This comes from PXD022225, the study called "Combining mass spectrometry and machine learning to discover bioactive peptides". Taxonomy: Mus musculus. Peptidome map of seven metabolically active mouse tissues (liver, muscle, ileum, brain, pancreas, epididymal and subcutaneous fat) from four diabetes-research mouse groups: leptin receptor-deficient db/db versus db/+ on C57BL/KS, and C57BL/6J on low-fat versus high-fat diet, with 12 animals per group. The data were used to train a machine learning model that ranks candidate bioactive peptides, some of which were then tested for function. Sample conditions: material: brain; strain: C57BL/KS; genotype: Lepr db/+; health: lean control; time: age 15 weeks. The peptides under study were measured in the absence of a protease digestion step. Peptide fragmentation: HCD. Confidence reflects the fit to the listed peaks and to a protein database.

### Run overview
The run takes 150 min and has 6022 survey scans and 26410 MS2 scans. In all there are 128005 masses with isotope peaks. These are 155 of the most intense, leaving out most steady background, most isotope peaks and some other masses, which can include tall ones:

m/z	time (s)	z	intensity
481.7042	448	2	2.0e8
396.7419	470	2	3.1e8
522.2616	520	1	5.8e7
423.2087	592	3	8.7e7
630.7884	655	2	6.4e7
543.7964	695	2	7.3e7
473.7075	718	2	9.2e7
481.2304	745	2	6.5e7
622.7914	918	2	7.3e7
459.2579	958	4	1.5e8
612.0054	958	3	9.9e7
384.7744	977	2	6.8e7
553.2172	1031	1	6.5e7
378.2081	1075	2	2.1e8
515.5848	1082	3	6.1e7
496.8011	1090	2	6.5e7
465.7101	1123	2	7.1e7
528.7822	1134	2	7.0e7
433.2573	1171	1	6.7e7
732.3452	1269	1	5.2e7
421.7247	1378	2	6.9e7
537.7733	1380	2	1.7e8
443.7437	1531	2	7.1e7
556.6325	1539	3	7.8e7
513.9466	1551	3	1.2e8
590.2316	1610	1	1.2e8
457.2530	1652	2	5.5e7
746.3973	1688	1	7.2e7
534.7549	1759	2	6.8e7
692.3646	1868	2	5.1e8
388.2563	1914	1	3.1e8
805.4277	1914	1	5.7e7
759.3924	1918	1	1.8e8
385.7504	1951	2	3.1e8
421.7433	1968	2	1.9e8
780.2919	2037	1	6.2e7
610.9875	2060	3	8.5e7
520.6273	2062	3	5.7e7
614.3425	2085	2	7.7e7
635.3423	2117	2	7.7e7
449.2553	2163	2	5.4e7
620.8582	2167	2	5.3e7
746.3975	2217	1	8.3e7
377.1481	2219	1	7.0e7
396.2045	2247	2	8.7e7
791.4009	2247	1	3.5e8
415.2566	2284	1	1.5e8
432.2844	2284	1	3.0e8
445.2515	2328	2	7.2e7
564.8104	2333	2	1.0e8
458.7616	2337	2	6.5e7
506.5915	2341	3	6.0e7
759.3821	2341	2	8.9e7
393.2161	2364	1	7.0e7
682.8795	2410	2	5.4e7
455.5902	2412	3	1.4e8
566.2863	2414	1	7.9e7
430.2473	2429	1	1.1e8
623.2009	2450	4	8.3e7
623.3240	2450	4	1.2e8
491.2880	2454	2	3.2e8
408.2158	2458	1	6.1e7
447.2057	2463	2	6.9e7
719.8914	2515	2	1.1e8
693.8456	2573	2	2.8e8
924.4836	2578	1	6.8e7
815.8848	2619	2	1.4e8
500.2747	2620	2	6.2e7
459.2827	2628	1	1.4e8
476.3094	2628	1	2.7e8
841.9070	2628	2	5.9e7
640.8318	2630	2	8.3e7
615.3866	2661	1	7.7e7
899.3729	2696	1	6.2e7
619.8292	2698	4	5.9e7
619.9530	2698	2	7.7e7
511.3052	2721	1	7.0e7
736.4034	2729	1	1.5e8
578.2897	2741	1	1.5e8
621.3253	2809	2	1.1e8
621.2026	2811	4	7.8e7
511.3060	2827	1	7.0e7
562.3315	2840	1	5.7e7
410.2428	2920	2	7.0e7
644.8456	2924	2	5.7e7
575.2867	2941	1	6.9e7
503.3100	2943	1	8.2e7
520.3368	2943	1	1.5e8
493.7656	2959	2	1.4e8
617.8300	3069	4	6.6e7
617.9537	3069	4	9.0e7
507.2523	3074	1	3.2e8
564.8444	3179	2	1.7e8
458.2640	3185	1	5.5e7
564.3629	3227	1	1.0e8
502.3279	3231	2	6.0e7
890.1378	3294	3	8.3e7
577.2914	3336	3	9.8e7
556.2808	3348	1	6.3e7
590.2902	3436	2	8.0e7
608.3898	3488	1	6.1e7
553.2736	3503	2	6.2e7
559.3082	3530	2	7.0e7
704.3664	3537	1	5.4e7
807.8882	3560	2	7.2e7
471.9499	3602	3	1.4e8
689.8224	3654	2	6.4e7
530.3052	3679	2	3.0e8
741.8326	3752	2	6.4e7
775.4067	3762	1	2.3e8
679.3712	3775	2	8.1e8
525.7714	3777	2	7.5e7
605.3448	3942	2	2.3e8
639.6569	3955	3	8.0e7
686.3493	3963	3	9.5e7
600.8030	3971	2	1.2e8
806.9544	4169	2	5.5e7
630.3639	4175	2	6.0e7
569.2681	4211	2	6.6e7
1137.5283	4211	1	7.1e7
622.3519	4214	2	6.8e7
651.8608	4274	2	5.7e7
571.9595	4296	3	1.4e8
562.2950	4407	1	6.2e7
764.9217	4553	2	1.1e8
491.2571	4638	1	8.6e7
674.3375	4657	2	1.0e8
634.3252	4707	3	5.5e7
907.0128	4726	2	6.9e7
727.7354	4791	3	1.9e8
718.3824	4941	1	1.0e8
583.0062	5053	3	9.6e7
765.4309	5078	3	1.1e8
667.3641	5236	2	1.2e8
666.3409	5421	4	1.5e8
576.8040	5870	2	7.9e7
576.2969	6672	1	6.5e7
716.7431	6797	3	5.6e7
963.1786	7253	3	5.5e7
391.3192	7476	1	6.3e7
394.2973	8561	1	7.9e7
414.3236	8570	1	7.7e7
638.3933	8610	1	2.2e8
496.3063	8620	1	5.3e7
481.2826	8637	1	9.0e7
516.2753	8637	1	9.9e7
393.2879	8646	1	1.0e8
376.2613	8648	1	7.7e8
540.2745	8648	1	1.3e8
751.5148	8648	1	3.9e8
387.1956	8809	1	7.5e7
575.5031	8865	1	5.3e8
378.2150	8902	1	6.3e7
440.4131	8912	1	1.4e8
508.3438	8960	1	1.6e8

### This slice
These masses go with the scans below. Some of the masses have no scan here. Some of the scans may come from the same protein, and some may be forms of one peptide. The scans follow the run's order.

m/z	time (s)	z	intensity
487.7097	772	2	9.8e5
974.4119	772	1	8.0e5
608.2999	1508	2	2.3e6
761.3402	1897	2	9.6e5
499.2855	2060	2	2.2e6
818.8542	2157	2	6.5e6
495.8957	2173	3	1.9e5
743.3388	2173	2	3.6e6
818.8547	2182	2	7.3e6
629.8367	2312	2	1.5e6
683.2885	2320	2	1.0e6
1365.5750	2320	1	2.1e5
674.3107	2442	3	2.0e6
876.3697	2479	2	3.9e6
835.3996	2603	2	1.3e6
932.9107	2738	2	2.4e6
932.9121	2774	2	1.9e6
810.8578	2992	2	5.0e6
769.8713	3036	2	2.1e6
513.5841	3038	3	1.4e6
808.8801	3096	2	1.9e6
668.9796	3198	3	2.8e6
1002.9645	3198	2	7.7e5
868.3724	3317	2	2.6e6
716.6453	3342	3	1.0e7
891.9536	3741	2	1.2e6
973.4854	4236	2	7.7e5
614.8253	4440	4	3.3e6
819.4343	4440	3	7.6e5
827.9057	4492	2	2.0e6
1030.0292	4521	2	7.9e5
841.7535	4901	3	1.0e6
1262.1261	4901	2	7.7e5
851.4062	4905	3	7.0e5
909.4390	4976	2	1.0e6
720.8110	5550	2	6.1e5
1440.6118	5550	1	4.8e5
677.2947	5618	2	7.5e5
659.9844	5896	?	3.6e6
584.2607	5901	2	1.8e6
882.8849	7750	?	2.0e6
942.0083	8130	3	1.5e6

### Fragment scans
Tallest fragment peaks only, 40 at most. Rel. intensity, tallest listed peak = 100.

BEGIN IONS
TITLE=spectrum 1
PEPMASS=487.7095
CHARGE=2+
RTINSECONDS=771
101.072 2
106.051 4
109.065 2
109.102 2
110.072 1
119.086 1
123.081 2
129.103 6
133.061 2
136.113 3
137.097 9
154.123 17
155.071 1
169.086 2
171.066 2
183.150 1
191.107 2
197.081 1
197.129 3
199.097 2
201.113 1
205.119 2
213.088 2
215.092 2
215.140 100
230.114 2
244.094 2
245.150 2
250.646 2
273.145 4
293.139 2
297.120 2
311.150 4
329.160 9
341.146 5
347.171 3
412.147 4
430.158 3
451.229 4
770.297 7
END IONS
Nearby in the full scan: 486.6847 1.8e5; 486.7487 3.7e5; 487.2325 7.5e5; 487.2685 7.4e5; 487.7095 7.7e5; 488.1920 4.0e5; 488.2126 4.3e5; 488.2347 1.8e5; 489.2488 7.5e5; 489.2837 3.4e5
Fragment assignments: 770.297 [b8] | 412.147 [b5-H2O] | 106.051 [y1] | 430.158 [b5] | 205.119 [y2] | 230.114 [a3] | 101.072 [immonium Q] | 297.120 [b4-H2O]
Putative peptide: EGAGDPDQVS, 90%
Protein: VIP peptides (Vip, P32648)

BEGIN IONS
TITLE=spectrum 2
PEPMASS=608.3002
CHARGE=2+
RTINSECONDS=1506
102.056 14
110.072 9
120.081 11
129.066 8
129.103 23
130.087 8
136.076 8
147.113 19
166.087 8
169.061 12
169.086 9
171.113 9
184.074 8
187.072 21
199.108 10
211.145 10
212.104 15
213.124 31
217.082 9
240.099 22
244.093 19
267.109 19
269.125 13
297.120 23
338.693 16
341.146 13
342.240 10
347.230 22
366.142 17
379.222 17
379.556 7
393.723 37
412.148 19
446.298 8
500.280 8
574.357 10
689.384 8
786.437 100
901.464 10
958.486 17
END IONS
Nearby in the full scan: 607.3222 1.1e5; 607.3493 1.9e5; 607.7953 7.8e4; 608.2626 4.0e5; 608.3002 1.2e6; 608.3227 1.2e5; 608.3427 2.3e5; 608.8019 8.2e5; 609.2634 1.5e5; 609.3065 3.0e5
Fragment assignments: 786.437 [y7] | 393.723 [y7 2+] | 129.103 [y1-H2O] | 297.120 [b4-H2O] | 347.230 [y3] | 240.099 [b3-H2O] | 187.072 [b2] | 412.148 [b5-H2O] | 147.113 [y1] | 244.093 [internal-DQ] | 958.486 [y9] | 102.056 [a1] | 341.146 [internal-PDQ] | 169.061 [b2-H2O] | 574.357 [y5] | 901.464 [y8] | 446.298 [y4] | 129.066 [internal-GA] | 130.087 [y1-NH3] | 689.384 [y6]
Putative peptide: EGAGDPDQVSLK, 99%
Protein: VIP peptides (Vip, P32648)

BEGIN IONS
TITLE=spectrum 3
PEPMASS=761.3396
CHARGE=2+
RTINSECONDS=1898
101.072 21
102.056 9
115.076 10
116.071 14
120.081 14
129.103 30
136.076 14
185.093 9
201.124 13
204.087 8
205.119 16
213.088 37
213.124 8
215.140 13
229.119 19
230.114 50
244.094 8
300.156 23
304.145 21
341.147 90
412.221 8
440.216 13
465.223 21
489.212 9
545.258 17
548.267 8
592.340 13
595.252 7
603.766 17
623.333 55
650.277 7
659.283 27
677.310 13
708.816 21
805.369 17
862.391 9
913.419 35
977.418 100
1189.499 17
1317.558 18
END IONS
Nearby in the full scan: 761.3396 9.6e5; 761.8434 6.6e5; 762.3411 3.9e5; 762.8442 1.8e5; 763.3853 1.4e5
Relative to scan 1, this peptide measures about 547.26 Da heavier. Recurring here: scan 1's y2. Shifted by that mass: that scan's b5 to 977.418 (b9 here), b8 to 1317.558 (b12 here).
Fragment assignments: 977.418 [b9] | 341.147 [internal-PDQ] | 913.419 [b9-CH4SO] | 659.283 [b12 2+] | 708.816 [b13 2+] | 101.072 [immonium Q] | 304.145 [b2] | 1317.558 [b12] | 1189.499 [b11] | 545.258 [y5] | 805.369 [b7] | 205.119 [y2] | 120.081 [immonium F] | 440.216 [internal-PDQV] | 677.310 [b5] | 102.056 [immonium E] | 862.391 [b8] | 489.212 [b9 2+] | 244.094 [internal-AGD] | 548.267 [b4] | 595.252 [b11 2+] | 650.277 [b12-H2O 2+]
Putative peptide: RM[Oxidation]PFEGAGDPDQVS, 99%
Protein: VIP peptides (Vip, P32648)

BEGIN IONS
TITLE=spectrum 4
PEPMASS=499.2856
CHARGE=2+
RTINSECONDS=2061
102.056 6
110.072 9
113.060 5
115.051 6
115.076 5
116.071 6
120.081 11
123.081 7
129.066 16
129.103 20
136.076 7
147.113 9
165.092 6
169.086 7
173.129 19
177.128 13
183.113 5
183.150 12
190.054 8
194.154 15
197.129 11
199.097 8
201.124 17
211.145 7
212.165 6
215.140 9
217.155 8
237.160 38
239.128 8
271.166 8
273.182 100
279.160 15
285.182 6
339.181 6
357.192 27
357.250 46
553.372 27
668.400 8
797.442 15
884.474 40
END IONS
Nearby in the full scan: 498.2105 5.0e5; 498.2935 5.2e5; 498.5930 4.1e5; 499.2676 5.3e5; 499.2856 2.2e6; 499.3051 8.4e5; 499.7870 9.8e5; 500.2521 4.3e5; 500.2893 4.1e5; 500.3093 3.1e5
Fragment assignments: 357.250 [y3] | 884.474 [y8] | 553.372 [y5] | 129.103 [y1-H2O] | 173.129 [a2] | 201.124 [b2] | 797.442 [y7] | 147.113 [y1] | 668.400 [y6] | 102.056 [immonium E] | 183.113 [b2-H2O]
Putative peptide: ISEDPVPIK, 99%
Protein: VIP peptides (Vip, P32648)

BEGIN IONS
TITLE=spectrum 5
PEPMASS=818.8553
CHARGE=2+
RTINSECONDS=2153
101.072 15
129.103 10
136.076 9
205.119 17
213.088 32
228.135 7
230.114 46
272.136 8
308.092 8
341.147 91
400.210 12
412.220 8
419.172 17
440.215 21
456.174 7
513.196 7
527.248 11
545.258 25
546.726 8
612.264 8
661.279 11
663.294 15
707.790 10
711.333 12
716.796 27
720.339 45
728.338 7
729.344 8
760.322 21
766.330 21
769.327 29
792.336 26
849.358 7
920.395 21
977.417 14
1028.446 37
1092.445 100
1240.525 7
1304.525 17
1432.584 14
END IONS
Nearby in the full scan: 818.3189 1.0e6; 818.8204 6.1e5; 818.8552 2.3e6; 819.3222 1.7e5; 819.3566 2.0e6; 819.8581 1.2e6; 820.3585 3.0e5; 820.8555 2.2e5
Against scan 3, this peptide measures about 115.03 Da heavier. The peaks in common include scan 3's y2 and y5. Moved by the same mass: that scan's b2 to 419.172 (b3 here), b4 to 663.294 (b5 here), b5 to 792.336 (b6 here), b7 to 920.395 (b8 here), b8 to 977.417 (b9 here).
Fragment assignments: 1092.445 [b10] | 341.147 [internal-PDQ] | 1028.446 [b10-CH4SO] | 213.088 [internal-DP] | 716.796 [b13 2+] | 792.336 [b6] | 545.258 [y5] | 920.395 [b8] | 440.215 [internal-PDQV] | 766.330 [b14 2+] | 205.119 [y2] | 1304.525 [b12] | 419.172 [b3] | 663.294 [b5] | 101.072 [immonium Q] | 977.417 [b9] | 1432.584 [b13] | 527.248 [y5-H2O] | 707.790 [b13-H2O 2+] | 272.136 [b2] | 546.726 [b10 2+] | 1240.525 [b12-CH4SO] | 849.358 [b7] | 456.174 [internal-DPDQ] | 228.135 [internal-QV] | 728.338 [b6-CH4SO]
Putative peptide: DRM[Oxidation]PFEGAGDPDQVS, 99%
Protein: VIP peptides (Vip, P32648)

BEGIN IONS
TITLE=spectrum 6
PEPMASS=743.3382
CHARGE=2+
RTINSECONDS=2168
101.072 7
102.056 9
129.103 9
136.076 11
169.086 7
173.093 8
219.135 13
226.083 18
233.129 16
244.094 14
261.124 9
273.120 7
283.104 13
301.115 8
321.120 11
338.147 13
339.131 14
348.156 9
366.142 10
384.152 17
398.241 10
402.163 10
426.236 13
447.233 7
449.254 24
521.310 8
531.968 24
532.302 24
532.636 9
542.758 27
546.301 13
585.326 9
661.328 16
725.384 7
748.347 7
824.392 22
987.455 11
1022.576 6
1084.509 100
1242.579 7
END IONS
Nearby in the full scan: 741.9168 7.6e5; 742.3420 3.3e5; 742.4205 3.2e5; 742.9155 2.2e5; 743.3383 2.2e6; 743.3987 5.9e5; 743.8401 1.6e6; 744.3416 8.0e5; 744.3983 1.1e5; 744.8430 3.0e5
Fragment assignments: 1084.509 [y9] | 542.758 [y9 2+] | 824.392 [y7] | 226.083 [b2-H2O] | 384.152 [b4-H2O] | 233.129 [internal-PY-CO] | 661.328 [y6] | 244.094 [b2] | 283.104 [b3-H2O] | 546.301 [y5] | 136.076 [immonium Y] | 987.455 [y8] | 402.163 [b4] | 102.056 [a1] | 261.124 [internal-PY] | 301.115 [b3] | 447.233 [y4] | 1242.579 [y11] | 273.120 [a3]
Putative peptide: ENGTPYYDVSRNA, 99%
Protein: VIP peptides (Vip, P32648)

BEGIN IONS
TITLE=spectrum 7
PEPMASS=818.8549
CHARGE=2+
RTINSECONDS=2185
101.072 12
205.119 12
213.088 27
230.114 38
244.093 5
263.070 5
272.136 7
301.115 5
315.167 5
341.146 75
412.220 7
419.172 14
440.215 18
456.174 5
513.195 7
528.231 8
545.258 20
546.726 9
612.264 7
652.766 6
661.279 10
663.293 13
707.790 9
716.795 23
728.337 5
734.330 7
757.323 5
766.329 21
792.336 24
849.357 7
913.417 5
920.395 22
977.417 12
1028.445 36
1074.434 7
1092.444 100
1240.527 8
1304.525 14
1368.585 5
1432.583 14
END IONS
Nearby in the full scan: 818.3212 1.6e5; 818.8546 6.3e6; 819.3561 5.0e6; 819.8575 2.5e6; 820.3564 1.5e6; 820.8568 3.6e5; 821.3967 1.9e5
Same precursor as scan 5. Shared peaks include scan 5's b10, b10 2+, b12, b13, b13 2+, b14 2+, y2 and y5.
Fragment assignments: 1092.444 [b10] | 341.146 [internal-PDQ] | 1028.445 [b10-CH4SO] | 213.088 [internal-DP] | 792.336 [b6] | 716.795 [b13 2+] | 920.395 [b8] | 766.329 [b14 2+] | 545.258 [y5] | 440.215 [internal-PDQV] | 1304.525 [b12] | 1432.583 [b13] | 419.172 [b3] | 663.293 [b5] | 205.119 [y2] | 977.417 [b9] | 101.072 [immonium Q] | 707.790 [b13-H2O 2+] | 546.726 [b10 2+] | 528.231 [y5-NH3] | 1240.527 [b12-CH4SO] | 272.136 [b2] | 1074.434 [b10-H2O] | 849.357 [b7] | 652.766 [b12 2+] | 315.167 [y3-H2O] | 301.115 [internal-GAGD] | 244.093 [internal-DQ] | 913.417 [b9-CH4SO] | 1368.585 [b13-CH4SO] | 728.337 [b6-CH4SO] | 757.323 [b14-H2O 2+] | 456.174 [internal-DPDQ]
Putative peptide: DRM[Oxidation]PFEGAGDPDQVS, 99%
Protein: VIP peptides (Vip, P32648)

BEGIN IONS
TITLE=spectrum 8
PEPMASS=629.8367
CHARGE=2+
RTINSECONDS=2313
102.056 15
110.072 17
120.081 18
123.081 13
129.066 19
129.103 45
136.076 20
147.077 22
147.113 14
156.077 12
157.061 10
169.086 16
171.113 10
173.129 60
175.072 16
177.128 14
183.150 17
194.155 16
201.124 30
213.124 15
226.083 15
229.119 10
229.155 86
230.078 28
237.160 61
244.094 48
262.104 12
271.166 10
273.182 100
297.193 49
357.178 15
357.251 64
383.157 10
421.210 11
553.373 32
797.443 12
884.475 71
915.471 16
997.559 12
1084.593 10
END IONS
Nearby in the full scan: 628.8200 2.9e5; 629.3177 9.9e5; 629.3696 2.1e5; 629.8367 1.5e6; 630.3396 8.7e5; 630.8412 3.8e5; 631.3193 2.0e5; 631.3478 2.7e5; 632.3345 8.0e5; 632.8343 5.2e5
Against scan 4, the neutral mass is about 261.10 Da heavier. The peaks in common include scan 4's y1, y3, y5, y7 and y8.
Fragment assignments: 884.475 [y8] | 357.251 [y3] | 244.094 [b3-H2O] | 129.103 [y1-H2O] | 553.373 [y5] | 147.077 [a2] | 175.072 [b2] | 357.178 [b4-H2O] | 102.056 [immonium E] | 147.113 [y1] | 997.559 [y9] | 797.443 [y7] | 262.104 [b3] | 1084.593 [y10] | 157.061 [b2-H2O]
Putative peptide: SSSISEDPVPIK, 99%
Protein: VIP peptides (Vip, P32648)

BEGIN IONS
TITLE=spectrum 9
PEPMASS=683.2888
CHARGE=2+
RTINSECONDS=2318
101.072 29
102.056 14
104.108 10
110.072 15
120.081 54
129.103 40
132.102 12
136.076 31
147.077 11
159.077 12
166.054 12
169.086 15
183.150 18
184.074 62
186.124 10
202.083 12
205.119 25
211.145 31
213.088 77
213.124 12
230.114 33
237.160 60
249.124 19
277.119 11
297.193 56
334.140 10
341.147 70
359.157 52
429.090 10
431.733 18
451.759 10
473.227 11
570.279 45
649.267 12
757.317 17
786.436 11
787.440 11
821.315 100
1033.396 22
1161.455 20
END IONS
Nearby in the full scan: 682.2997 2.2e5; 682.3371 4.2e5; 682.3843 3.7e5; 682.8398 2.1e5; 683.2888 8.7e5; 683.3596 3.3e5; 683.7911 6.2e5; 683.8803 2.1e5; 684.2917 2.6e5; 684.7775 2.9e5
Compared with scan 3, the neutral mass is about 156.10 Da lighter. The peaks in common include scan 3's y2. Moved by the same mass: that scan's b7 to 649.267 (b6 here), b9 to 821.315 (b8 here), b11 to 1033.396 (b10 here), b12 to 1161.455 (b11 here).
Fragment assignments: 821.315 [b8] | 341.147 [internal-PDQ] | 120.081 [immonium F] | 101.072 [immonium Q] | 205.119 [y2] | 1033.396 [b10] | 1161.455 [b11] | 757.317 [b8-CH4SO] | 102.056 [immonium E] | 649.267 [b6] | 334.140 [internal-FEG]
Putative peptide: M[Oxidation]PFEGAGDPDQVS, 90%
Protein: VIP peptides (Vip, P32648)

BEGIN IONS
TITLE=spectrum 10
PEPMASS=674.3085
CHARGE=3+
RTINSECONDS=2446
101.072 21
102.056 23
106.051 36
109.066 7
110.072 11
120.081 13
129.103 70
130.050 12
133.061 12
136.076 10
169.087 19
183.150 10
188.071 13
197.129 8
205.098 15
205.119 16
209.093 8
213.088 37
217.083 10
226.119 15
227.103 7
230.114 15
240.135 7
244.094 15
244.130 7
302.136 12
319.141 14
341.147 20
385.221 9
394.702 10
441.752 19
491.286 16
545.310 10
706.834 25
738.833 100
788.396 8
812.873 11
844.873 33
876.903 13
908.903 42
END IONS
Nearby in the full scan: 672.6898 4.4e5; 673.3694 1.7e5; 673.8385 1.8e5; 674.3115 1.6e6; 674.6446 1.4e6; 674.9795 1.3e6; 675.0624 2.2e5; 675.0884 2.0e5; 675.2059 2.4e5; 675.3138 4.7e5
Compared with scan 5, the neutral mass is about 384.21 Da heavier. The peaks in common include that scan's y2. Shifted by that mass, divided by the ion's charge: scan 5's b10 2+ to 738.833 (b13 2+ here), b13 2+ to 908.903 (b16 2+ here).
Fragment assignments: 738.833 [b13 2+] | 908.903 [b16 2+] | 106.051 [y1] | 844.873 [b15 2+] | 102.056 [immonium E] | 101.072 [immonium Q] | 341.147 [internal-PDQ] | 205.119 [y2] | 244.094 [internal-AGD] | 120.081 [immonium F] | 385.221 [b3]
Putative peptide: RLDDRM[Oxidation]PFEGAGDPDQVS, 90%
Protein: VIP peptides (Vip, P32648)

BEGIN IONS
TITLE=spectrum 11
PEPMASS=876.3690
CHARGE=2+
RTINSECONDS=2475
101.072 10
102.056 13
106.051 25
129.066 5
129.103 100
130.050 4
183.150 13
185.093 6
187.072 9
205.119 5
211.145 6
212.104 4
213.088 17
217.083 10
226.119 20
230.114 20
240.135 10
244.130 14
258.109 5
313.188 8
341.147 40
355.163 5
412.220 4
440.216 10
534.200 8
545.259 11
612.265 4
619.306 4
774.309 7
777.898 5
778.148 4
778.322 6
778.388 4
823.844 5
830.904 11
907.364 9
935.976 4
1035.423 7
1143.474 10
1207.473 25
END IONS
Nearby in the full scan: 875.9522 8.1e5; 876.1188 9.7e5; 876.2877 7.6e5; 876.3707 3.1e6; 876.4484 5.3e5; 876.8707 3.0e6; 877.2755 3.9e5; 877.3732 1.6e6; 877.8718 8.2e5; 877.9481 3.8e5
Relative to scan 5, the neutral mass is about 115.03 Da heavier. Recurring here: scan 5's y2 and y5. Shifted by that mass: that scan's b3 to 534.200 (b4 here), b5 to 778.322 (b6 here), b6 to 907.364 (b7 here), b8 to 1035.423 (b9 here), b10 to 1207.473 (b11 here).
Fragment assignments: 341.147 [internal-PDQ] | 1207.473 [b11] | 106.051 [y1] | 102.056 [immonium E] | 545.259 [y5] | 440.216 [internal-PDQV] | 101.072 [immonium Q] | 1143.474 [b11-CH4SO] | 907.364 [b7] | 534.200 [b4] | 1035.423 [b9] | 774.309 [b14 2+] | 778.322 [b6] | 258.109 [internal-EGA] | 205.119 [y2] | 823.844 [b15 2+]
Putative peptide: DDRM[Oxidation]PFEGAGDPDQVS, 90%
Protein: VIP peptides (Vip, P32648)

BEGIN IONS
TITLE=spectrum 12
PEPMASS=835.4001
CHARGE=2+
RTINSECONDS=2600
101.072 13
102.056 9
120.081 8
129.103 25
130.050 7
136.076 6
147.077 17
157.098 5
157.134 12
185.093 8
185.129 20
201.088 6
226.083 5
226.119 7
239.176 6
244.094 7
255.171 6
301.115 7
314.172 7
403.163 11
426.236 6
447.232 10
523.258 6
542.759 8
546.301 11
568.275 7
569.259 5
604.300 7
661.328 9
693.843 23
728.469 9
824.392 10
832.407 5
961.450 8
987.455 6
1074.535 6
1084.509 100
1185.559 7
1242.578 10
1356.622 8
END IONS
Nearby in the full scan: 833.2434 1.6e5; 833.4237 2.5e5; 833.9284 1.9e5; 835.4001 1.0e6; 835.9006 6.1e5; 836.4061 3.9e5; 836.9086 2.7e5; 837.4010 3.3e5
Relative to scan 6, the neutral mass is about 184.12 Da heavier. Shared peaks include scan 6's y4, y5, y6, y7, y8, y9, y9 2+ and y11.
Fragment assignments: 1084.509 [y9] | 185.129 [b2] | 157.134 [a2] | 546.301 [y5] | 1242.578 [y11] | 447.232 [y4] | 824.392 [y7] | 102.056 [immonium E] | 661.328 [y6] | 542.759 [y9 2+] | 1356.622 [y12] | 314.172 [b3] | 1185.559 [y10] | 301.115 [internal-ENG] | 568.275 [b6-H2O] | 244.094 [internal-EN] | 201.088 [internal-AE] | 136.076 [immonium Y] | 987.455 [y8] | 226.083 [internal-EN-H2O] | 569.259 [b6-NH3]
Putative peptide: LAENGTPYYDVSRNA, 99%
Protein: VIP peptides (Vip, P32648)

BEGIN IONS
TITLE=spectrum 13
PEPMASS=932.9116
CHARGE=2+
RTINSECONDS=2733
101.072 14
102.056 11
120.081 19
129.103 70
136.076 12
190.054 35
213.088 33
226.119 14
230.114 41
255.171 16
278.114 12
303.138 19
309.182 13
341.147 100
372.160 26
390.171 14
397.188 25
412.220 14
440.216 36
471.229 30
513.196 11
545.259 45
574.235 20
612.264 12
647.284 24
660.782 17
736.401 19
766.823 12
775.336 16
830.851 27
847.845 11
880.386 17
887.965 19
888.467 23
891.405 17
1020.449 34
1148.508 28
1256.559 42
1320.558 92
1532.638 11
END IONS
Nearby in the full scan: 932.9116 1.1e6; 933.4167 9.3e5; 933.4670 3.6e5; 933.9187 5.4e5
Against scan 11, this peptide measures about 113.09 Da heavier. Recurring here: scan 11's y5. Moved by the same mass: that scan's b4 to 647.284 (b5 here), b6 to 891.405 (b7 here), b7 to 1020.449 (b8 here), b9 to 1148.508 (b10 here), b11 to 1320.558 (b12 here).
Fragment assignments: 341.147 [internal-PDQ] | 1320.558 [b12] | 545.259 [y5] | 1256.559 [b12-CH4SO] | 440.216 [internal-PDQV] | 1020.449 [b8] | 1148.508 [b10] | 830.851 [b15 2+] | 647.284 [b5] | 120.081 [immonium F] | 891.405 [b7] | 660.782 [b12 2+] | 880.386 [b16 2+] | 101.072 [immonium Q] | 766.823 [b14 2+] | 102.056 [immonium E] | 1532.638 [b14]
Putative peptide: LDDRM[Oxidation]PFEGAGDPDQVS, 99%
Protein: VIP peptides (Vip, P32648)

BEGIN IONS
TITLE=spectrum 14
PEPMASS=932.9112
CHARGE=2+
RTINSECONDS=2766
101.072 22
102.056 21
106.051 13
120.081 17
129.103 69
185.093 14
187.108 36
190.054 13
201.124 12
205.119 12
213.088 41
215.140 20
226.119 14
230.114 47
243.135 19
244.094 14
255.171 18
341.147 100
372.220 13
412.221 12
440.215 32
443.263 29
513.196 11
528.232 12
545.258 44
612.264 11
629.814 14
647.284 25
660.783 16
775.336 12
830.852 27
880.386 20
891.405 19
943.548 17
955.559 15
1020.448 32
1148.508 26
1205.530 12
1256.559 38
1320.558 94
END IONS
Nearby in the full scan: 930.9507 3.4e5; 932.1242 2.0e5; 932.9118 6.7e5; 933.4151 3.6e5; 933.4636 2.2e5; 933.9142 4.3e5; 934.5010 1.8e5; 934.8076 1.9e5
Same precursor as scan 13. Recurring here: that scan's b7, b8, b10, b12, b12 2+, b15 2+, b16 2+ and y5.
Fragment assignments: 341.147 [internal-PDQ] | 1320.558 [b12] | 545.258 [y5] | 213.088 [internal-DP] | 1256.559 [b12-CH4SO] | 187.108 [y2-H2O] | 1020.448 [b8] | 440.215 [internal-PDQV] | 830.852 [b15 2+] | 1148.508 [b10] | 647.284 [b5] | 101.072 [immonium Q] | 102.056 [immonium E] | 880.386 [b16 2+] | 891.405 [b7] | 120.081 [immonium F] | 660.783 [b12 2+] | 185.093 [internal-DP-CO] | 244.094 [internal-DQ] | 106.051 [y1] | 528.232 [y5-NH3] | 201.124 [a2] | 205.119 [y2] | 1205.530 [b11]
Putative peptide: LDDRM[Oxidation]PFEGAGDPDQVS, 99%
Protein: VIP peptides (Vip, P32648)

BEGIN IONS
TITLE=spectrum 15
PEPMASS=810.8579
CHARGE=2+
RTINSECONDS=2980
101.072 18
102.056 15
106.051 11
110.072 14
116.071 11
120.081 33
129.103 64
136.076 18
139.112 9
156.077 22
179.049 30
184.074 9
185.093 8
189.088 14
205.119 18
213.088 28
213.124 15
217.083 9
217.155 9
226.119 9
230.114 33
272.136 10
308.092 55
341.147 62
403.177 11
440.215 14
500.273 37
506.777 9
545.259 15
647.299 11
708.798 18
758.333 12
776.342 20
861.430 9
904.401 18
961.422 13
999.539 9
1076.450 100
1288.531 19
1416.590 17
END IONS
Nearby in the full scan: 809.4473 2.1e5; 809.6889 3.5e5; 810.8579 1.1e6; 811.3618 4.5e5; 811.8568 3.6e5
Relative to scan 7, this peptide measures about 15.99 Da lighter. Shared peaks include scan 7's b2, y2 and y5. Shifted by that mass: that scan's b3 to 403.177, b5 to 647.299, b6 to 776.342, b8 to 904.401, b9 to 961.422.
Fragment assignments: 1076.450 [b10] | 341.147 [internal-PDQ] | 120.081 [immonium F] | 776.342 [b6] | 1288.531 [b12] | 205.119 [y2] | 101.072 [immonium Q] | 708.798 [b13 2+] | 904.401 [b8] | 1416.590 [b13] | 102.056 [immonium E] | 545.259 [y5] | 440.215 [internal-PDQV] | 961.422 [b9] | 758.333 [b14 2+] | 106.051 [y1] | 403.177 [b3] | 647.299 [b5] | 272.136 [b2]
Putative peptide: DRMPFEGAGDPDQVS, 99%
Protein: VIP peptides (Vip, P32648)

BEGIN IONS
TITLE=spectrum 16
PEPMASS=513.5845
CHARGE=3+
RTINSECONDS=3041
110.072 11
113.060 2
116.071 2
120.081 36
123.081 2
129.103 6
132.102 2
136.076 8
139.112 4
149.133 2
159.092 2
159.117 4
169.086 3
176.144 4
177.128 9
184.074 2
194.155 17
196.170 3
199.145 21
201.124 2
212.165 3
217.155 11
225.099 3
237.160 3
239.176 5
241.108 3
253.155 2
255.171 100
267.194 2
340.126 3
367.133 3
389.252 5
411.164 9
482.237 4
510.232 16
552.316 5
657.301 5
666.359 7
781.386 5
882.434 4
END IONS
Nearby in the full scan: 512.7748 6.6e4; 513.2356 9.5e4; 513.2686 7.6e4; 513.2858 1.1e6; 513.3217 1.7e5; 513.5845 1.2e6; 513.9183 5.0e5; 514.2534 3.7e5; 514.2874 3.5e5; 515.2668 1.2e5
Fragment assignments: 120.081 [immonium F] | 510.232 [b5] | 110.072 [immonium H] | 411.164 [b4] | 136.076 [immonium Y] | 666.359 [y5] | 389.252 [y3] | 781.386 [y6] | 552.316 [y4] | 657.301 [b6] | 482.237 [a5] | 882.434 [y7] | 225.099 [b2] | 340.126 [b3] | 132.102 [y1]
Putative peptide: HSDAVFTDNYTRL, 99%
Protein: VIP peptides (Vip, P32648)

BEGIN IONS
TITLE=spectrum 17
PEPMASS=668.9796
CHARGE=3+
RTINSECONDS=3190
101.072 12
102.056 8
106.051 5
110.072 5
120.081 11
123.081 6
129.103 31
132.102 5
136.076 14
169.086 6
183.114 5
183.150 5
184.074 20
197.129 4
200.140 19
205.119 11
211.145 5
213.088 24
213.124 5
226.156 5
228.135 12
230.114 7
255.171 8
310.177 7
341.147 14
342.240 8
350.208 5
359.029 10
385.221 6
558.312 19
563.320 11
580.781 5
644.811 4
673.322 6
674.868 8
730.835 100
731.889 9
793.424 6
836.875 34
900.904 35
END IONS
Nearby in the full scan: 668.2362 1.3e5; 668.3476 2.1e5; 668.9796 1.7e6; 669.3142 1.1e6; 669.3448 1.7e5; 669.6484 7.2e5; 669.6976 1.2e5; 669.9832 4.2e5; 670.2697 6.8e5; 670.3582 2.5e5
Against scan 10, this peptide measures about 15.99 Da lighter. Recurring here: that scan's b3, y1 and y2. Shifted by that mass, divided by the ion's charge: that scan's b13 2+ to 730.835, b15 2+ to 836.875, b16 2+ to 900.904.
Fragment assignments: 730.835 [b13 2+] | 900.904 [b16 2+] | 836.875 [b15 2+] | 213.088 [internal-DP] | 200.140 [internal-QV-CO] | 341.147 [internal-PDQ] | 228.135 [internal-QV] | 101.072 [immonium Q] | 205.119 [y2] | 120.081 [immonium F] | 102.056 [immonium E] | 673.322 [b12 2+] | 385.221 [b3] | 106.051 [y1] | 580.781 [b9 2+] | 644.811 [b11 2+]
Putative peptide: RLDDRMPFEGAGDPDQVS, 90%
Protein: VIP peptides (Vip, P32648)

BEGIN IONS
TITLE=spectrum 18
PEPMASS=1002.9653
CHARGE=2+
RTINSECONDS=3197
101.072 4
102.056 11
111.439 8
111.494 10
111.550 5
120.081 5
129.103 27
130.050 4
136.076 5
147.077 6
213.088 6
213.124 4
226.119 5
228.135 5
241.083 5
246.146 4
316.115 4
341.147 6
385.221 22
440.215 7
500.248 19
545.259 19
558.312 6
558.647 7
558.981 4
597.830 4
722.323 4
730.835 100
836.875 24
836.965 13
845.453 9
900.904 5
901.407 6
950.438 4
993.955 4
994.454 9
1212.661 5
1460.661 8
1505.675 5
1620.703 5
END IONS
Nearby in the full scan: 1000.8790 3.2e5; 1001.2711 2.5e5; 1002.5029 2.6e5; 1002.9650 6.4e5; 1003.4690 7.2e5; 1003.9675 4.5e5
Same neutral mass as scan 17, at another charge and at about the same time. The peaks in common include that scan's b3, b13 2+, b15 2+ and b16 2+.
Fragment assignments: 730.835 [b13 2+] | 836.875 [b15 2+] | 385.221 [b3] | 545.259 [y5] | 500.248 [b4] | 102.056 [immonium E] | 994.454 [parent-NH3 2+] | 1460.661 [b13] | 440.215 [internal-PDQV] | 341.147 [internal-PDQ] | 213.088 [internal-DP] | 901.407 [b16 2+ M+1] | 1505.675 [y14] | 1620.703 [y15] | 228.135 [internal-QV] | 120.081 [immonium F] | 900.904 [b16 2+] | 993.955 [parent-H2O 2+] | 950.438 [b17 2+] | 101.072 [immonium Q] | 722.323 [b13-NH3 2+]
Putative peptide: RLDDRMPFEGAGDPDQVS, 90%
Protein: VIP peptides (Vip, P32648)

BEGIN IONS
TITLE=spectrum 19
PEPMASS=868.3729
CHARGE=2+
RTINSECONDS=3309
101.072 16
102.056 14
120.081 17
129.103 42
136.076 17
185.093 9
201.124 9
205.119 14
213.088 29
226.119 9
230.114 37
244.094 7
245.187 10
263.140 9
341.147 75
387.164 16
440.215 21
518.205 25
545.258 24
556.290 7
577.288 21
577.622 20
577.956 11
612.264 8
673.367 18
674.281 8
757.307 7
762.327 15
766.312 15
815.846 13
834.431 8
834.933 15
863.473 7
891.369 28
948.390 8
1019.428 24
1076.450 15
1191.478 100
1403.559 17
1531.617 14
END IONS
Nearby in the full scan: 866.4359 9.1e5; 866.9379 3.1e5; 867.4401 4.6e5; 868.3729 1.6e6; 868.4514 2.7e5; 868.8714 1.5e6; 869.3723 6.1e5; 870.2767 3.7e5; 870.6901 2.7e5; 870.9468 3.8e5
Compared with scan 11, this peptide measures about 15.99 Da lighter. Shared peaks include that scan's y2 and y5. Moved by the same mass: scan 11's b4 to 518.205, b6 to 762.327, b7 to 891.369, b9 to 1019.428, b11 to 1191.478.
Fragment assignments: 1191.478 [b11] | 341.147 [internal-PDQ] | 213.088 [internal-DP] | 891.369 [b7] | 518.205 [b4] | 545.258 [y5] | 1019.428 [b9] | 440.215 [internal-PDQV] | 1403.559 [b13] | 120.081 [immonium F] | 101.072 [immonium Q] | 387.164 [b3] | 1076.450 [b10] | 762.327 [b6] | 766.312 [b14 2+] | 1531.617 [b14] | 205.119 [y2] | 102.056 [immonium E] | 815.846 [b15 2+] | 185.093 [internal-DP-CO] | 948.390 [b8] | 244.094 [internal-DQ] | 757.307 [b14-H2O 2+]
Putative peptide: DDRMPFEGAGDPDQVS, 99%
Protein: VIP peptides (Vip, P32648)

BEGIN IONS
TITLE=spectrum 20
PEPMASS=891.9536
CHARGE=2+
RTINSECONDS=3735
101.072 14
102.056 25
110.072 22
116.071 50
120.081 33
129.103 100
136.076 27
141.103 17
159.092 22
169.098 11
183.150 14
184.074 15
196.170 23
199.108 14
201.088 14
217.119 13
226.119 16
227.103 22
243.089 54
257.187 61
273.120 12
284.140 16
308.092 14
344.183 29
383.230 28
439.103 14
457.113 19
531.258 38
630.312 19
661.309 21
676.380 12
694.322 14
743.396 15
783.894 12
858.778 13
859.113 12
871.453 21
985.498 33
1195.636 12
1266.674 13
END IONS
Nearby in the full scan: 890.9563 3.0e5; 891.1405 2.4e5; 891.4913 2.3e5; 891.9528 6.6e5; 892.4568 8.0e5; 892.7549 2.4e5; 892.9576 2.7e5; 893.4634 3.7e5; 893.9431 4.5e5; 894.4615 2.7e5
Fragment assignments: 116.071 [y1] | 985.498 [b9] | 102.056 [immonium E] | 871.453 [b8] | 630.312 [b6] | 743.396 [b7] | 199.108 [y2-H2O] | 101.072 [immonium Q] | 1266.674 [b12] | 217.119 [y2] | 783.894 [b15 2+] | 273.120 [internal-NGT] | 1195.636 [b11]
Putative peptide: KADSDILQNPLAENGTP, 98%
Protein: VIP peptides (Vip, P32648)

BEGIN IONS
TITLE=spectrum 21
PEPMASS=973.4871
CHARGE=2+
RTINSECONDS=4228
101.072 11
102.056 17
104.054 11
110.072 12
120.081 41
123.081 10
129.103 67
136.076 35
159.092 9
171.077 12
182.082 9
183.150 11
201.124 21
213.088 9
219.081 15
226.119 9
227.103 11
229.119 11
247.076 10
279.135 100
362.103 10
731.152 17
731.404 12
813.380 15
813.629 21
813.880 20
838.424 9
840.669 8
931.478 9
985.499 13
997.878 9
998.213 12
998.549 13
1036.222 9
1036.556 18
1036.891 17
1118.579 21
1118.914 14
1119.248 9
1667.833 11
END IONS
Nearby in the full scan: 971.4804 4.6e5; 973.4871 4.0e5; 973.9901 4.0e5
Fragment assignments: 279.135 [y2] | 136.076 [immonium Y] | 102.056 [immonium E] | 985.499 [b9] | 101.072 [immonium Q] | 1667.833 [b16] | 182.082 [y1]
Putative peptide: KADSDILQNPLAENGTPY, 60%
Protein: VIP peptides (Vip, P32648), if the peptide is right

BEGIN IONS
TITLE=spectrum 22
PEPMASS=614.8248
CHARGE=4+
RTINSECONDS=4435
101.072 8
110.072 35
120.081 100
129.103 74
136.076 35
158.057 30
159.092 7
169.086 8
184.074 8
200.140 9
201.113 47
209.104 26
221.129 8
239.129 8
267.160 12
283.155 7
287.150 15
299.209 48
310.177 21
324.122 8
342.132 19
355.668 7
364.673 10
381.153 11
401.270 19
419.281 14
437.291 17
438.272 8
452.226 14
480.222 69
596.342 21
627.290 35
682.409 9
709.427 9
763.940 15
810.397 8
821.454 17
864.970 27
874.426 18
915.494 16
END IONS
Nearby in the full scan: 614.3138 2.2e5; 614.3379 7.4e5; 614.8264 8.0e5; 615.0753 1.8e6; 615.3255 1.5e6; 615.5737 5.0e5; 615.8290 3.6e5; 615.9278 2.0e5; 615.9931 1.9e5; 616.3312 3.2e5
Fragment assignments: 120.081 [immonium F] | 480.222 [b5] | 627.290 [b6] | 136.076 [immonium Y] | 110.072 [immonium H] | 864.970 [y15 2+] | 209.104 [b2] | 596.342 [y5] | 310.177 [y2] | 874.426 [b16 2+] | 821.454 [y14 2+] | 915.494 [y16 2+] | 763.940 [y13 2+] | 452.226 [a5] | 381.153 [b4] | 364.673 [b7 2+] | 200.140 [internal-AK] | 682.409 [y12 2+] | 709.427 [y6] | 438.272 [y3] | 101.072 [immonium Q] | 810.397 [b15 2+] | 355.668 [b7-H2O 2+]
Putative peptide: HADGVFTSDYSRLLGQISAKKY, 99%
Protein: VIP peptides (Vip, P32648)

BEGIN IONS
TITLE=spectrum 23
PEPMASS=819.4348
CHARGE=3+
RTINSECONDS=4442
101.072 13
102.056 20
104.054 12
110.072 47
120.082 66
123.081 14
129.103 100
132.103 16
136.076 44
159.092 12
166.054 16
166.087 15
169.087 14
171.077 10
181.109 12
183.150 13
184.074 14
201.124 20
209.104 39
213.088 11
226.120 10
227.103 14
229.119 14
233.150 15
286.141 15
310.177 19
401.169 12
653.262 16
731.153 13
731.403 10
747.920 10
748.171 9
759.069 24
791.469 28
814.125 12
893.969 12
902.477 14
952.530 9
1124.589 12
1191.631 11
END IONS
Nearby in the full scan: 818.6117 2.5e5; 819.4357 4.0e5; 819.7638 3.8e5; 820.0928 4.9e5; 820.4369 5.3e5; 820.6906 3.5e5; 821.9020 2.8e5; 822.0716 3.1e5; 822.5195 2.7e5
Fragment assignments: 120.082 [immonium F] | 110.072 [immonium H] | 136.076 [immonium Y] | 209.104 [b2] | 310.177 [y2] | 101.072 [immonium Q] | 1124.589 [y20 2+] | 181.109 [a2]
Putative peptide: HADGVFTSDYSRLLGQISAKKY, 60%
Protein: VIP peptides (Vip, P32648), if the peptide is right

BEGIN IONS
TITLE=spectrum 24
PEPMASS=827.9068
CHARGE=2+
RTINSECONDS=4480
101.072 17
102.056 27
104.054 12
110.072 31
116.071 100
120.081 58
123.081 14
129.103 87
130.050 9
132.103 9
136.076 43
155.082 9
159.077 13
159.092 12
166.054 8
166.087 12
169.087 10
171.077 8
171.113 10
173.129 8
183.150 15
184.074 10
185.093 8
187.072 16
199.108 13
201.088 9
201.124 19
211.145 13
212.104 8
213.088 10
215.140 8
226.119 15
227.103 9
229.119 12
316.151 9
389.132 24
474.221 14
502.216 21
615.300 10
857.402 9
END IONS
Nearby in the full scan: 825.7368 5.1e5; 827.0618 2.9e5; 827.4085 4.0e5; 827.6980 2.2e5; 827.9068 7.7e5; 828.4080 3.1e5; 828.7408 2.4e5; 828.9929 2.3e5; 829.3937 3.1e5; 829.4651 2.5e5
Relative to scan 20, this peptide measures about 128.09 Da lighter. Recurring here: scan 20's y1. Moved by the same mass: scan 20's b6 to 502.216 (b5 here), b7 to 615.300 (b6 here), b9 to 857.402 (b8 here).
Fragment assignments: 116.071 [y1] | 102.056 [immonium E] | 389.132 [b4] | 502.216 [b5] | 101.072 [immonium Q] | 187.072 [b2] | 474.221 [a5] | 159.077 [a2] | 199.108 [y2-H2O] | 615.300 [b6] | 857.402 [b8] | 316.151 [internal-SDI]
Putative peptide: ADSDILQNPLAENGTP, 90%
Protein: VIP peptides (Vip, P32648)

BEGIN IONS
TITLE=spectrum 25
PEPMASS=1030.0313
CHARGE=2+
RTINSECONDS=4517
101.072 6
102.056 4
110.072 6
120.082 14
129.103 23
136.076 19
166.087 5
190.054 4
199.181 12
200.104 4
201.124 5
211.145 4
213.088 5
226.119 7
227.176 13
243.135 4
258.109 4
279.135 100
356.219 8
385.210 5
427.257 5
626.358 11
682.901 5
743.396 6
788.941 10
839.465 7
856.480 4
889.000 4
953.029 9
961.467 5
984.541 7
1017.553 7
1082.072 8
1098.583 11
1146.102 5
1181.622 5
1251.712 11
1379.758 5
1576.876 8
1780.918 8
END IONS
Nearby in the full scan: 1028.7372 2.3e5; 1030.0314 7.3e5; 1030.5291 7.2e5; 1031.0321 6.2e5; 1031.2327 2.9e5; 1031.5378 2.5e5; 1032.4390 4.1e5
Fragment assignments: 279.135 [y2] | 136.076 [immonium Y] | 227.176 [internal-IL] | 199.181 [internal-IL-CO] | 1098.583 [b10] | 1780.918 [b17] | 984.541 [b9] | 101.072 [immonium Q] | 743.396 [b7] | 961.467 [y9] | 1379.758 [b13] | 102.056 [immonium E] | 856.480 [b8] | 211.145 [internal-PL]
Putative peptide: LKADSDILQNPLAENGTPY, 90%
Protein: VIP peptides (Vip, P32648)

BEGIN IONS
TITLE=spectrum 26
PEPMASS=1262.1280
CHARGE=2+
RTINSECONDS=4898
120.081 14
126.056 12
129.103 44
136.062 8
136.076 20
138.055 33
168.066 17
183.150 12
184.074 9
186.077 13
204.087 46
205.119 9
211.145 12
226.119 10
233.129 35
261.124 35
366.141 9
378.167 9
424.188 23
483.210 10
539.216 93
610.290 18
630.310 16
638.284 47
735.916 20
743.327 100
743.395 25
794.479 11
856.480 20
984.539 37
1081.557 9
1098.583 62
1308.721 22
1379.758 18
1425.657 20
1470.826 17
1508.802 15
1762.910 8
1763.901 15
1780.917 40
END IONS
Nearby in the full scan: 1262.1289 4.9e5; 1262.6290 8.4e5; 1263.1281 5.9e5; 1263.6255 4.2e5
Compared with scan 25, the neutral mass is about 464.19 Da heavier. Recurring here: scan 25's b7, b8, b9, b10, b13 and b17. Shifted by that mass: scan 25's y2 to 743.327 (y6 here), y9 to 1425.657 (y13 here).
Fragment assignments: 743.327 [y6] | 539.216 [internal-PYYD] | 1098.583 [b10] | 638.284 [internal-PYYDV] | 1780.917 [b17] | 984.539 [b9] | 261.124 [internal-PY] | 233.129 [internal-PY-CO] | 743.395 [b7] | 424.188 [internal-PYY] | 1308.721 [b12] | 136.076 [immonium Y] | 856.480 [b8] | 1425.657 [y13] | 1379.758 [b13] | 630.310 [b6] | 1763.901 [b17-NH3] | 1508.802 [b14] | 211.145 [internal-PL] | 183.150 [internal-PL-CO] | 483.210 [y4] | 378.167 [internal-YDV] | 205.119 [y2] | 1081.557 [b10-NH3] | 1762.910 [b17-H2O]
Putative peptide: LKADSDILQNPLAENGTPYYDVS, 99%
Protein: VIP peptides (Vip, P32648)

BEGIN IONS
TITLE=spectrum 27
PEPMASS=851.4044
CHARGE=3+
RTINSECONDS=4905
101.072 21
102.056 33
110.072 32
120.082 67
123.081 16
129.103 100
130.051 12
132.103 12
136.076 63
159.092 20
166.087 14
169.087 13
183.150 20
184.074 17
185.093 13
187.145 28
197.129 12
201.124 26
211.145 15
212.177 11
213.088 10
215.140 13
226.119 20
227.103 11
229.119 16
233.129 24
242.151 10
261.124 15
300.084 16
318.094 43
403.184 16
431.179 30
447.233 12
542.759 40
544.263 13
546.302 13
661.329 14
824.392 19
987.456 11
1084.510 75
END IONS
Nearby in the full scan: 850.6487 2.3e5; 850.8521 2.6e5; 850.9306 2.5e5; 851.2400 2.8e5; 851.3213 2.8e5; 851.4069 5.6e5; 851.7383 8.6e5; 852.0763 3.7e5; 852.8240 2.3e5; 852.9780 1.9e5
Compared with scan 12, this peptide measures about 882.41 Da heavier. The peaks in common include that scan's y4, y5, y6, y7, y8, y9 and y9 2+.
Fragment assignments: 1084.510 [y9] | 136.076 [immonium Y] | 318.094 [b3] | 542.759 [y9 2+] | 102.056 [immonium E] | 431.179 [b4] | 101.072 [immonium Q] | 824.392 [y7] | 300.084 [b3-H2O] | 403.184 [a4] | 661.329 [y6] | 544.263 [b5] | 546.302 [y5] | 447.233 [y4] | 987.456 [y8]
Putative peptide: DSDILQNPLAENGTPYYDVSRNA, 90%
Protein: VIP peptides (Vip, P32648)

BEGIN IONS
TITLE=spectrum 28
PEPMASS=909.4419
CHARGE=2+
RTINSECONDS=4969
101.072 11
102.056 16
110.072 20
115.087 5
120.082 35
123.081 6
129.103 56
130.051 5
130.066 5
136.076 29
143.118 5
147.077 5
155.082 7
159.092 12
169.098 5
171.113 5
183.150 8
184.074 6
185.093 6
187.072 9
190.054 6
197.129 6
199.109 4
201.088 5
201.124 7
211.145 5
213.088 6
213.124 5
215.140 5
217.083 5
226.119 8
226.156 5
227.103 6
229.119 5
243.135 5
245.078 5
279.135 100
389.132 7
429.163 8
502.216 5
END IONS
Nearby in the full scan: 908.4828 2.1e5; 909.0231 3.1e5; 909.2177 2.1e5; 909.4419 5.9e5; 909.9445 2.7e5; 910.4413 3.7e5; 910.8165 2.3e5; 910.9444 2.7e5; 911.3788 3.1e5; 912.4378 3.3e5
Against scan 24, this peptide measures about 163.07 Da heavier. Shared peaks include scan 24's b2, b4 and b5. Moved by the same mass: scan 24's y1 to 279.135 (y2 here).
Fragment assignments: 279.135 [y2] | 136.076 [immonium Y] | 102.056 [immonium E] | 101.072 [immonium Q] | 187.072 [b2] | 389.132 [b4] | 502.216 [b5]
Putative peptide: ADSDILQNPLAENGTPY, 90%
Protein: VIP peptides (Vip, P32648)

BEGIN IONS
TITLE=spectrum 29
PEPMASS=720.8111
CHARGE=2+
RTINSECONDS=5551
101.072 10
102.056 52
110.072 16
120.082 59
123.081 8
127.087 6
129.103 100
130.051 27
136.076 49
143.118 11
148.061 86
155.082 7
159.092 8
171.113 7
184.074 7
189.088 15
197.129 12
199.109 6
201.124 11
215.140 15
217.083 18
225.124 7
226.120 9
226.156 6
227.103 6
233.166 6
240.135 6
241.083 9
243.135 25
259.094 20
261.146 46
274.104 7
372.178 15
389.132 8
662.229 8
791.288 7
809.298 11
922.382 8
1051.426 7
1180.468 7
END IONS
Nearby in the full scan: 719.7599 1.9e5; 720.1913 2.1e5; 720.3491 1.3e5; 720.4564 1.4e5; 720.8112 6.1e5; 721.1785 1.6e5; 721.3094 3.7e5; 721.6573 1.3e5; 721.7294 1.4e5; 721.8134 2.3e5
Fragment assignments: 148.061 [y1] | 120.082 [immonium F] | 102.056 [immonium E] | 261.146 [y2] | 130.051 [y1-H2O] | 243.135 [y2-H2O] | 259.094 [internal-EE] | 217.083 [b2] | 189.088 [a2] | 372.178 [y3-H2O] | 809.298 [b8] | 241.083 [internal-EE-H2O] | 662.229 [b7] | 922.382 [b9] | 389.132 [b4] | 274.104 [b3] | 1180.468 [b11] | 791.288 [b8-H2O] | 1051.426 [b10]
Putative peptide: SEGDSADFLEELE, 99%
Protein: VIP peptides (Vip, P32648)

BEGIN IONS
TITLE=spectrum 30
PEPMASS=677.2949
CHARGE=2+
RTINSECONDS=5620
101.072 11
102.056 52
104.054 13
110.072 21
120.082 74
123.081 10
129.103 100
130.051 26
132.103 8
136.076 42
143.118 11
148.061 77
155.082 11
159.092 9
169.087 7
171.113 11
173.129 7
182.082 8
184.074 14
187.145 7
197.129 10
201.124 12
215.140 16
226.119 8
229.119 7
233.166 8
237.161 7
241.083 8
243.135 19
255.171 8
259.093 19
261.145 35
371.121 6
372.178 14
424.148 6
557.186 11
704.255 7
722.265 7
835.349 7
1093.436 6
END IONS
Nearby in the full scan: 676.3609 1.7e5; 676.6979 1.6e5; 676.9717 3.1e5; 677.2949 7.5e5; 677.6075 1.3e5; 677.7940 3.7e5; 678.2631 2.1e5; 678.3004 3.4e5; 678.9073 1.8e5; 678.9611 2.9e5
Against scan 29, the neutral mass is about 87.03 Da lighter. Shared peaks include scan 29's y1 and y2. Shifted by that mass: that scan's b8 to 722.265 (b7 here), b9 to 835.349 (b8 here), b11 to 1093.436 (b10 here).
Fragment assignments: 148.061 [y1] | 120.082 [immonium F] | 102.056 [a1] | 261.145 [y2] | 130.051 [y1-H2O] | 243.135 [y2-H2O] | 259.093 [internal-EE] | 372.178 [y3-H2O] | 557.186 [b6-H2O] | 241.083 [internal-EE-H2O] | 722.265 [b7] | 704.255 [b7-H2O] | 835.349 [b8] | 371.121 [b4-H2O] | 1093.436 [b10]
Putative peptide: EGDSADFLEELE, 90%
Protein: VIP peptides (Vip, P32648)

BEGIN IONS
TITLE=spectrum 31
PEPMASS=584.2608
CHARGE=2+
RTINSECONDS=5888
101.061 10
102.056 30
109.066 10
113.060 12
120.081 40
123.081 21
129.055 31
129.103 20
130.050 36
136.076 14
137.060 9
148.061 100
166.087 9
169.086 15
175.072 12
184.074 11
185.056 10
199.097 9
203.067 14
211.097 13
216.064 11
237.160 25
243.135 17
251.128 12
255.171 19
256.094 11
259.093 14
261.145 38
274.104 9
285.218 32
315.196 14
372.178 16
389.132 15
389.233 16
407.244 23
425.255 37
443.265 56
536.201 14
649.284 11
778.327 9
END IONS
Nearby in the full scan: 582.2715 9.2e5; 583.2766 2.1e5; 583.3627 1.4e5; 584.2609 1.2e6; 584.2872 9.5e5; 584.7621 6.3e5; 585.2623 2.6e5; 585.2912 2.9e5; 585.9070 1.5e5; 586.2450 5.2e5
Against scan 30, the neutral mass is about 186.07 Da lighter. Recurring here: scan 30's y1 and y2. Moved by the same mass: scan 30's b7 to 536.201 (b5 here), b8 to 649.284 (b6 here).
Fragment assignments: 148.061 [y1] | 120.081 [immonium F] | 261.145 [y2] | 130.050 [y1-H2O] | 102.056 [immonium E] | 243.135 [y2-H2O] | 372.178 [y3-H2O] | 389.132 [b4] | 203.067 [b2] | 536.201 [b5] | 259.093 [internal-EE] | 175.072 [a2] | 649.284 [b6] | 256.094 [b3-H2O] | 185.056 [b2-H2O] | 274.104 [b3] | 778.327 [b7]
Putative peptide: DSADFLEELE, 99%
Protein: VIP peptides (Vip, P32648)

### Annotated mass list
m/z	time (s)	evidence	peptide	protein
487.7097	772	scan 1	EGAGDPDQVS	Vip
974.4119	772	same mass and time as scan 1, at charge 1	EGAGDPDQVS	Vip
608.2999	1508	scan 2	EGAGDPDQVSLK	Vip
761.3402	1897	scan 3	RM[Oxidation]PFEGAGDPDQVS	Vip
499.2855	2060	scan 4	ISEDPVPIK	Vip
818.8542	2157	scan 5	DRM[Oxidation]PFEGAGDPDQVS	Vip
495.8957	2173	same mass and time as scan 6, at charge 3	ENGTPYYDVSRNA	Vip
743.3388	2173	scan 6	ENGTPYYDVSRNA	Vip
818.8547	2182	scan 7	DRM[Oxidation]PFEGAGDPDQVS	Vip
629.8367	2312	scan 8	SSSISEDPVPIK	Vip
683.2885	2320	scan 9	M[Oxidation]PFEGAGDPDQVS	Vip
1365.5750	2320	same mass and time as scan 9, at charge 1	M[Oxidation]PFEGAGDPDQVS	Vip
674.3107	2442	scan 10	RLDDRM[Oxidation]PFEGAGDPDQVS	Vip
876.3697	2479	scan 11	DDRM[Oxidation]PFEGAGDPDQVS	Vip
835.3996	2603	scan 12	LAENGTPYYDVSRNA	Vip
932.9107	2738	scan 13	LDDRM[Oxidation]PFEGAGDPDQVS	Vip
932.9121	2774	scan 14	LDDRM[Oxidation]PFEGAGDPDQVS	Vip
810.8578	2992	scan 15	DRMPFEGAGDPDQVS	Vip
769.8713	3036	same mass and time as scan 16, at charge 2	HSDAVFTDNYTRL	Vip
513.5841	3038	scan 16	HSDAVFTDNYTRL	Vip
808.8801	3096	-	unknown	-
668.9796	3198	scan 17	RLDDRMPFEGAGDPDQVS	Vip
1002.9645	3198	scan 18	RLDDRMPFEGAGDPDQVS	Vip
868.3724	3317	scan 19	DDRMPFEGAGDPDQVS	Vip
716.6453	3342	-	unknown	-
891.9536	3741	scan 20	KADSDILQNPLAENGTP	Vip
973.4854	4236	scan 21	KADSDILQNPLAENGTPY (uncertain)	Vip, if the peptide is right
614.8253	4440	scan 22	HADGVFTSDYSRLLGQISAKKY	Vip
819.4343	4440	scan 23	HADGVFTSDYSRLLGQISAKKY (uncertain)	Vip, if the peptide is right
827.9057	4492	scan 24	ADSDILQNPLAENGTP	Vip
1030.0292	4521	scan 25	LKADSDILQNPLAENGTPY	Vip
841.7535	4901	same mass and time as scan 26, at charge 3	LKADSDILQNPLAENGTPYYDVS	Vip
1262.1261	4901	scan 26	LKADSDILQNPLAENGTPYYDVS	Vip
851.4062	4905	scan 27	DSDILQNPLAENGTPYYDVSRNA	Vip
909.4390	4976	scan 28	ADSDILQNPLAENGTPY	Vip
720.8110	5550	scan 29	SEGDSADFLEELE	Vip
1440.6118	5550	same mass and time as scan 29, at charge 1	SEGDSADFLEELE	Vip
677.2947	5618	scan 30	EGDSADFLEELE	Vip
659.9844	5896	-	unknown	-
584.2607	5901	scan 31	DSADFLEELE	Vip
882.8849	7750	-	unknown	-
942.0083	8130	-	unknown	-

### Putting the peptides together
- Scans 1, 2, 3, 4, 5, 6, 7, 8, 9, 10, 11, 12, 13, 14, 15, 16, 17, 18, 19, 20, 22, 24, 25, 26, 27, 28, 29, 30 and 31: 23 peptides of VIP peptides (Vip, P32648). These scans cover residues 36-79, 81-102, 112-123, 125-137 and 157-169 of its 170 residues. Scans 21 and 23 may belong here too.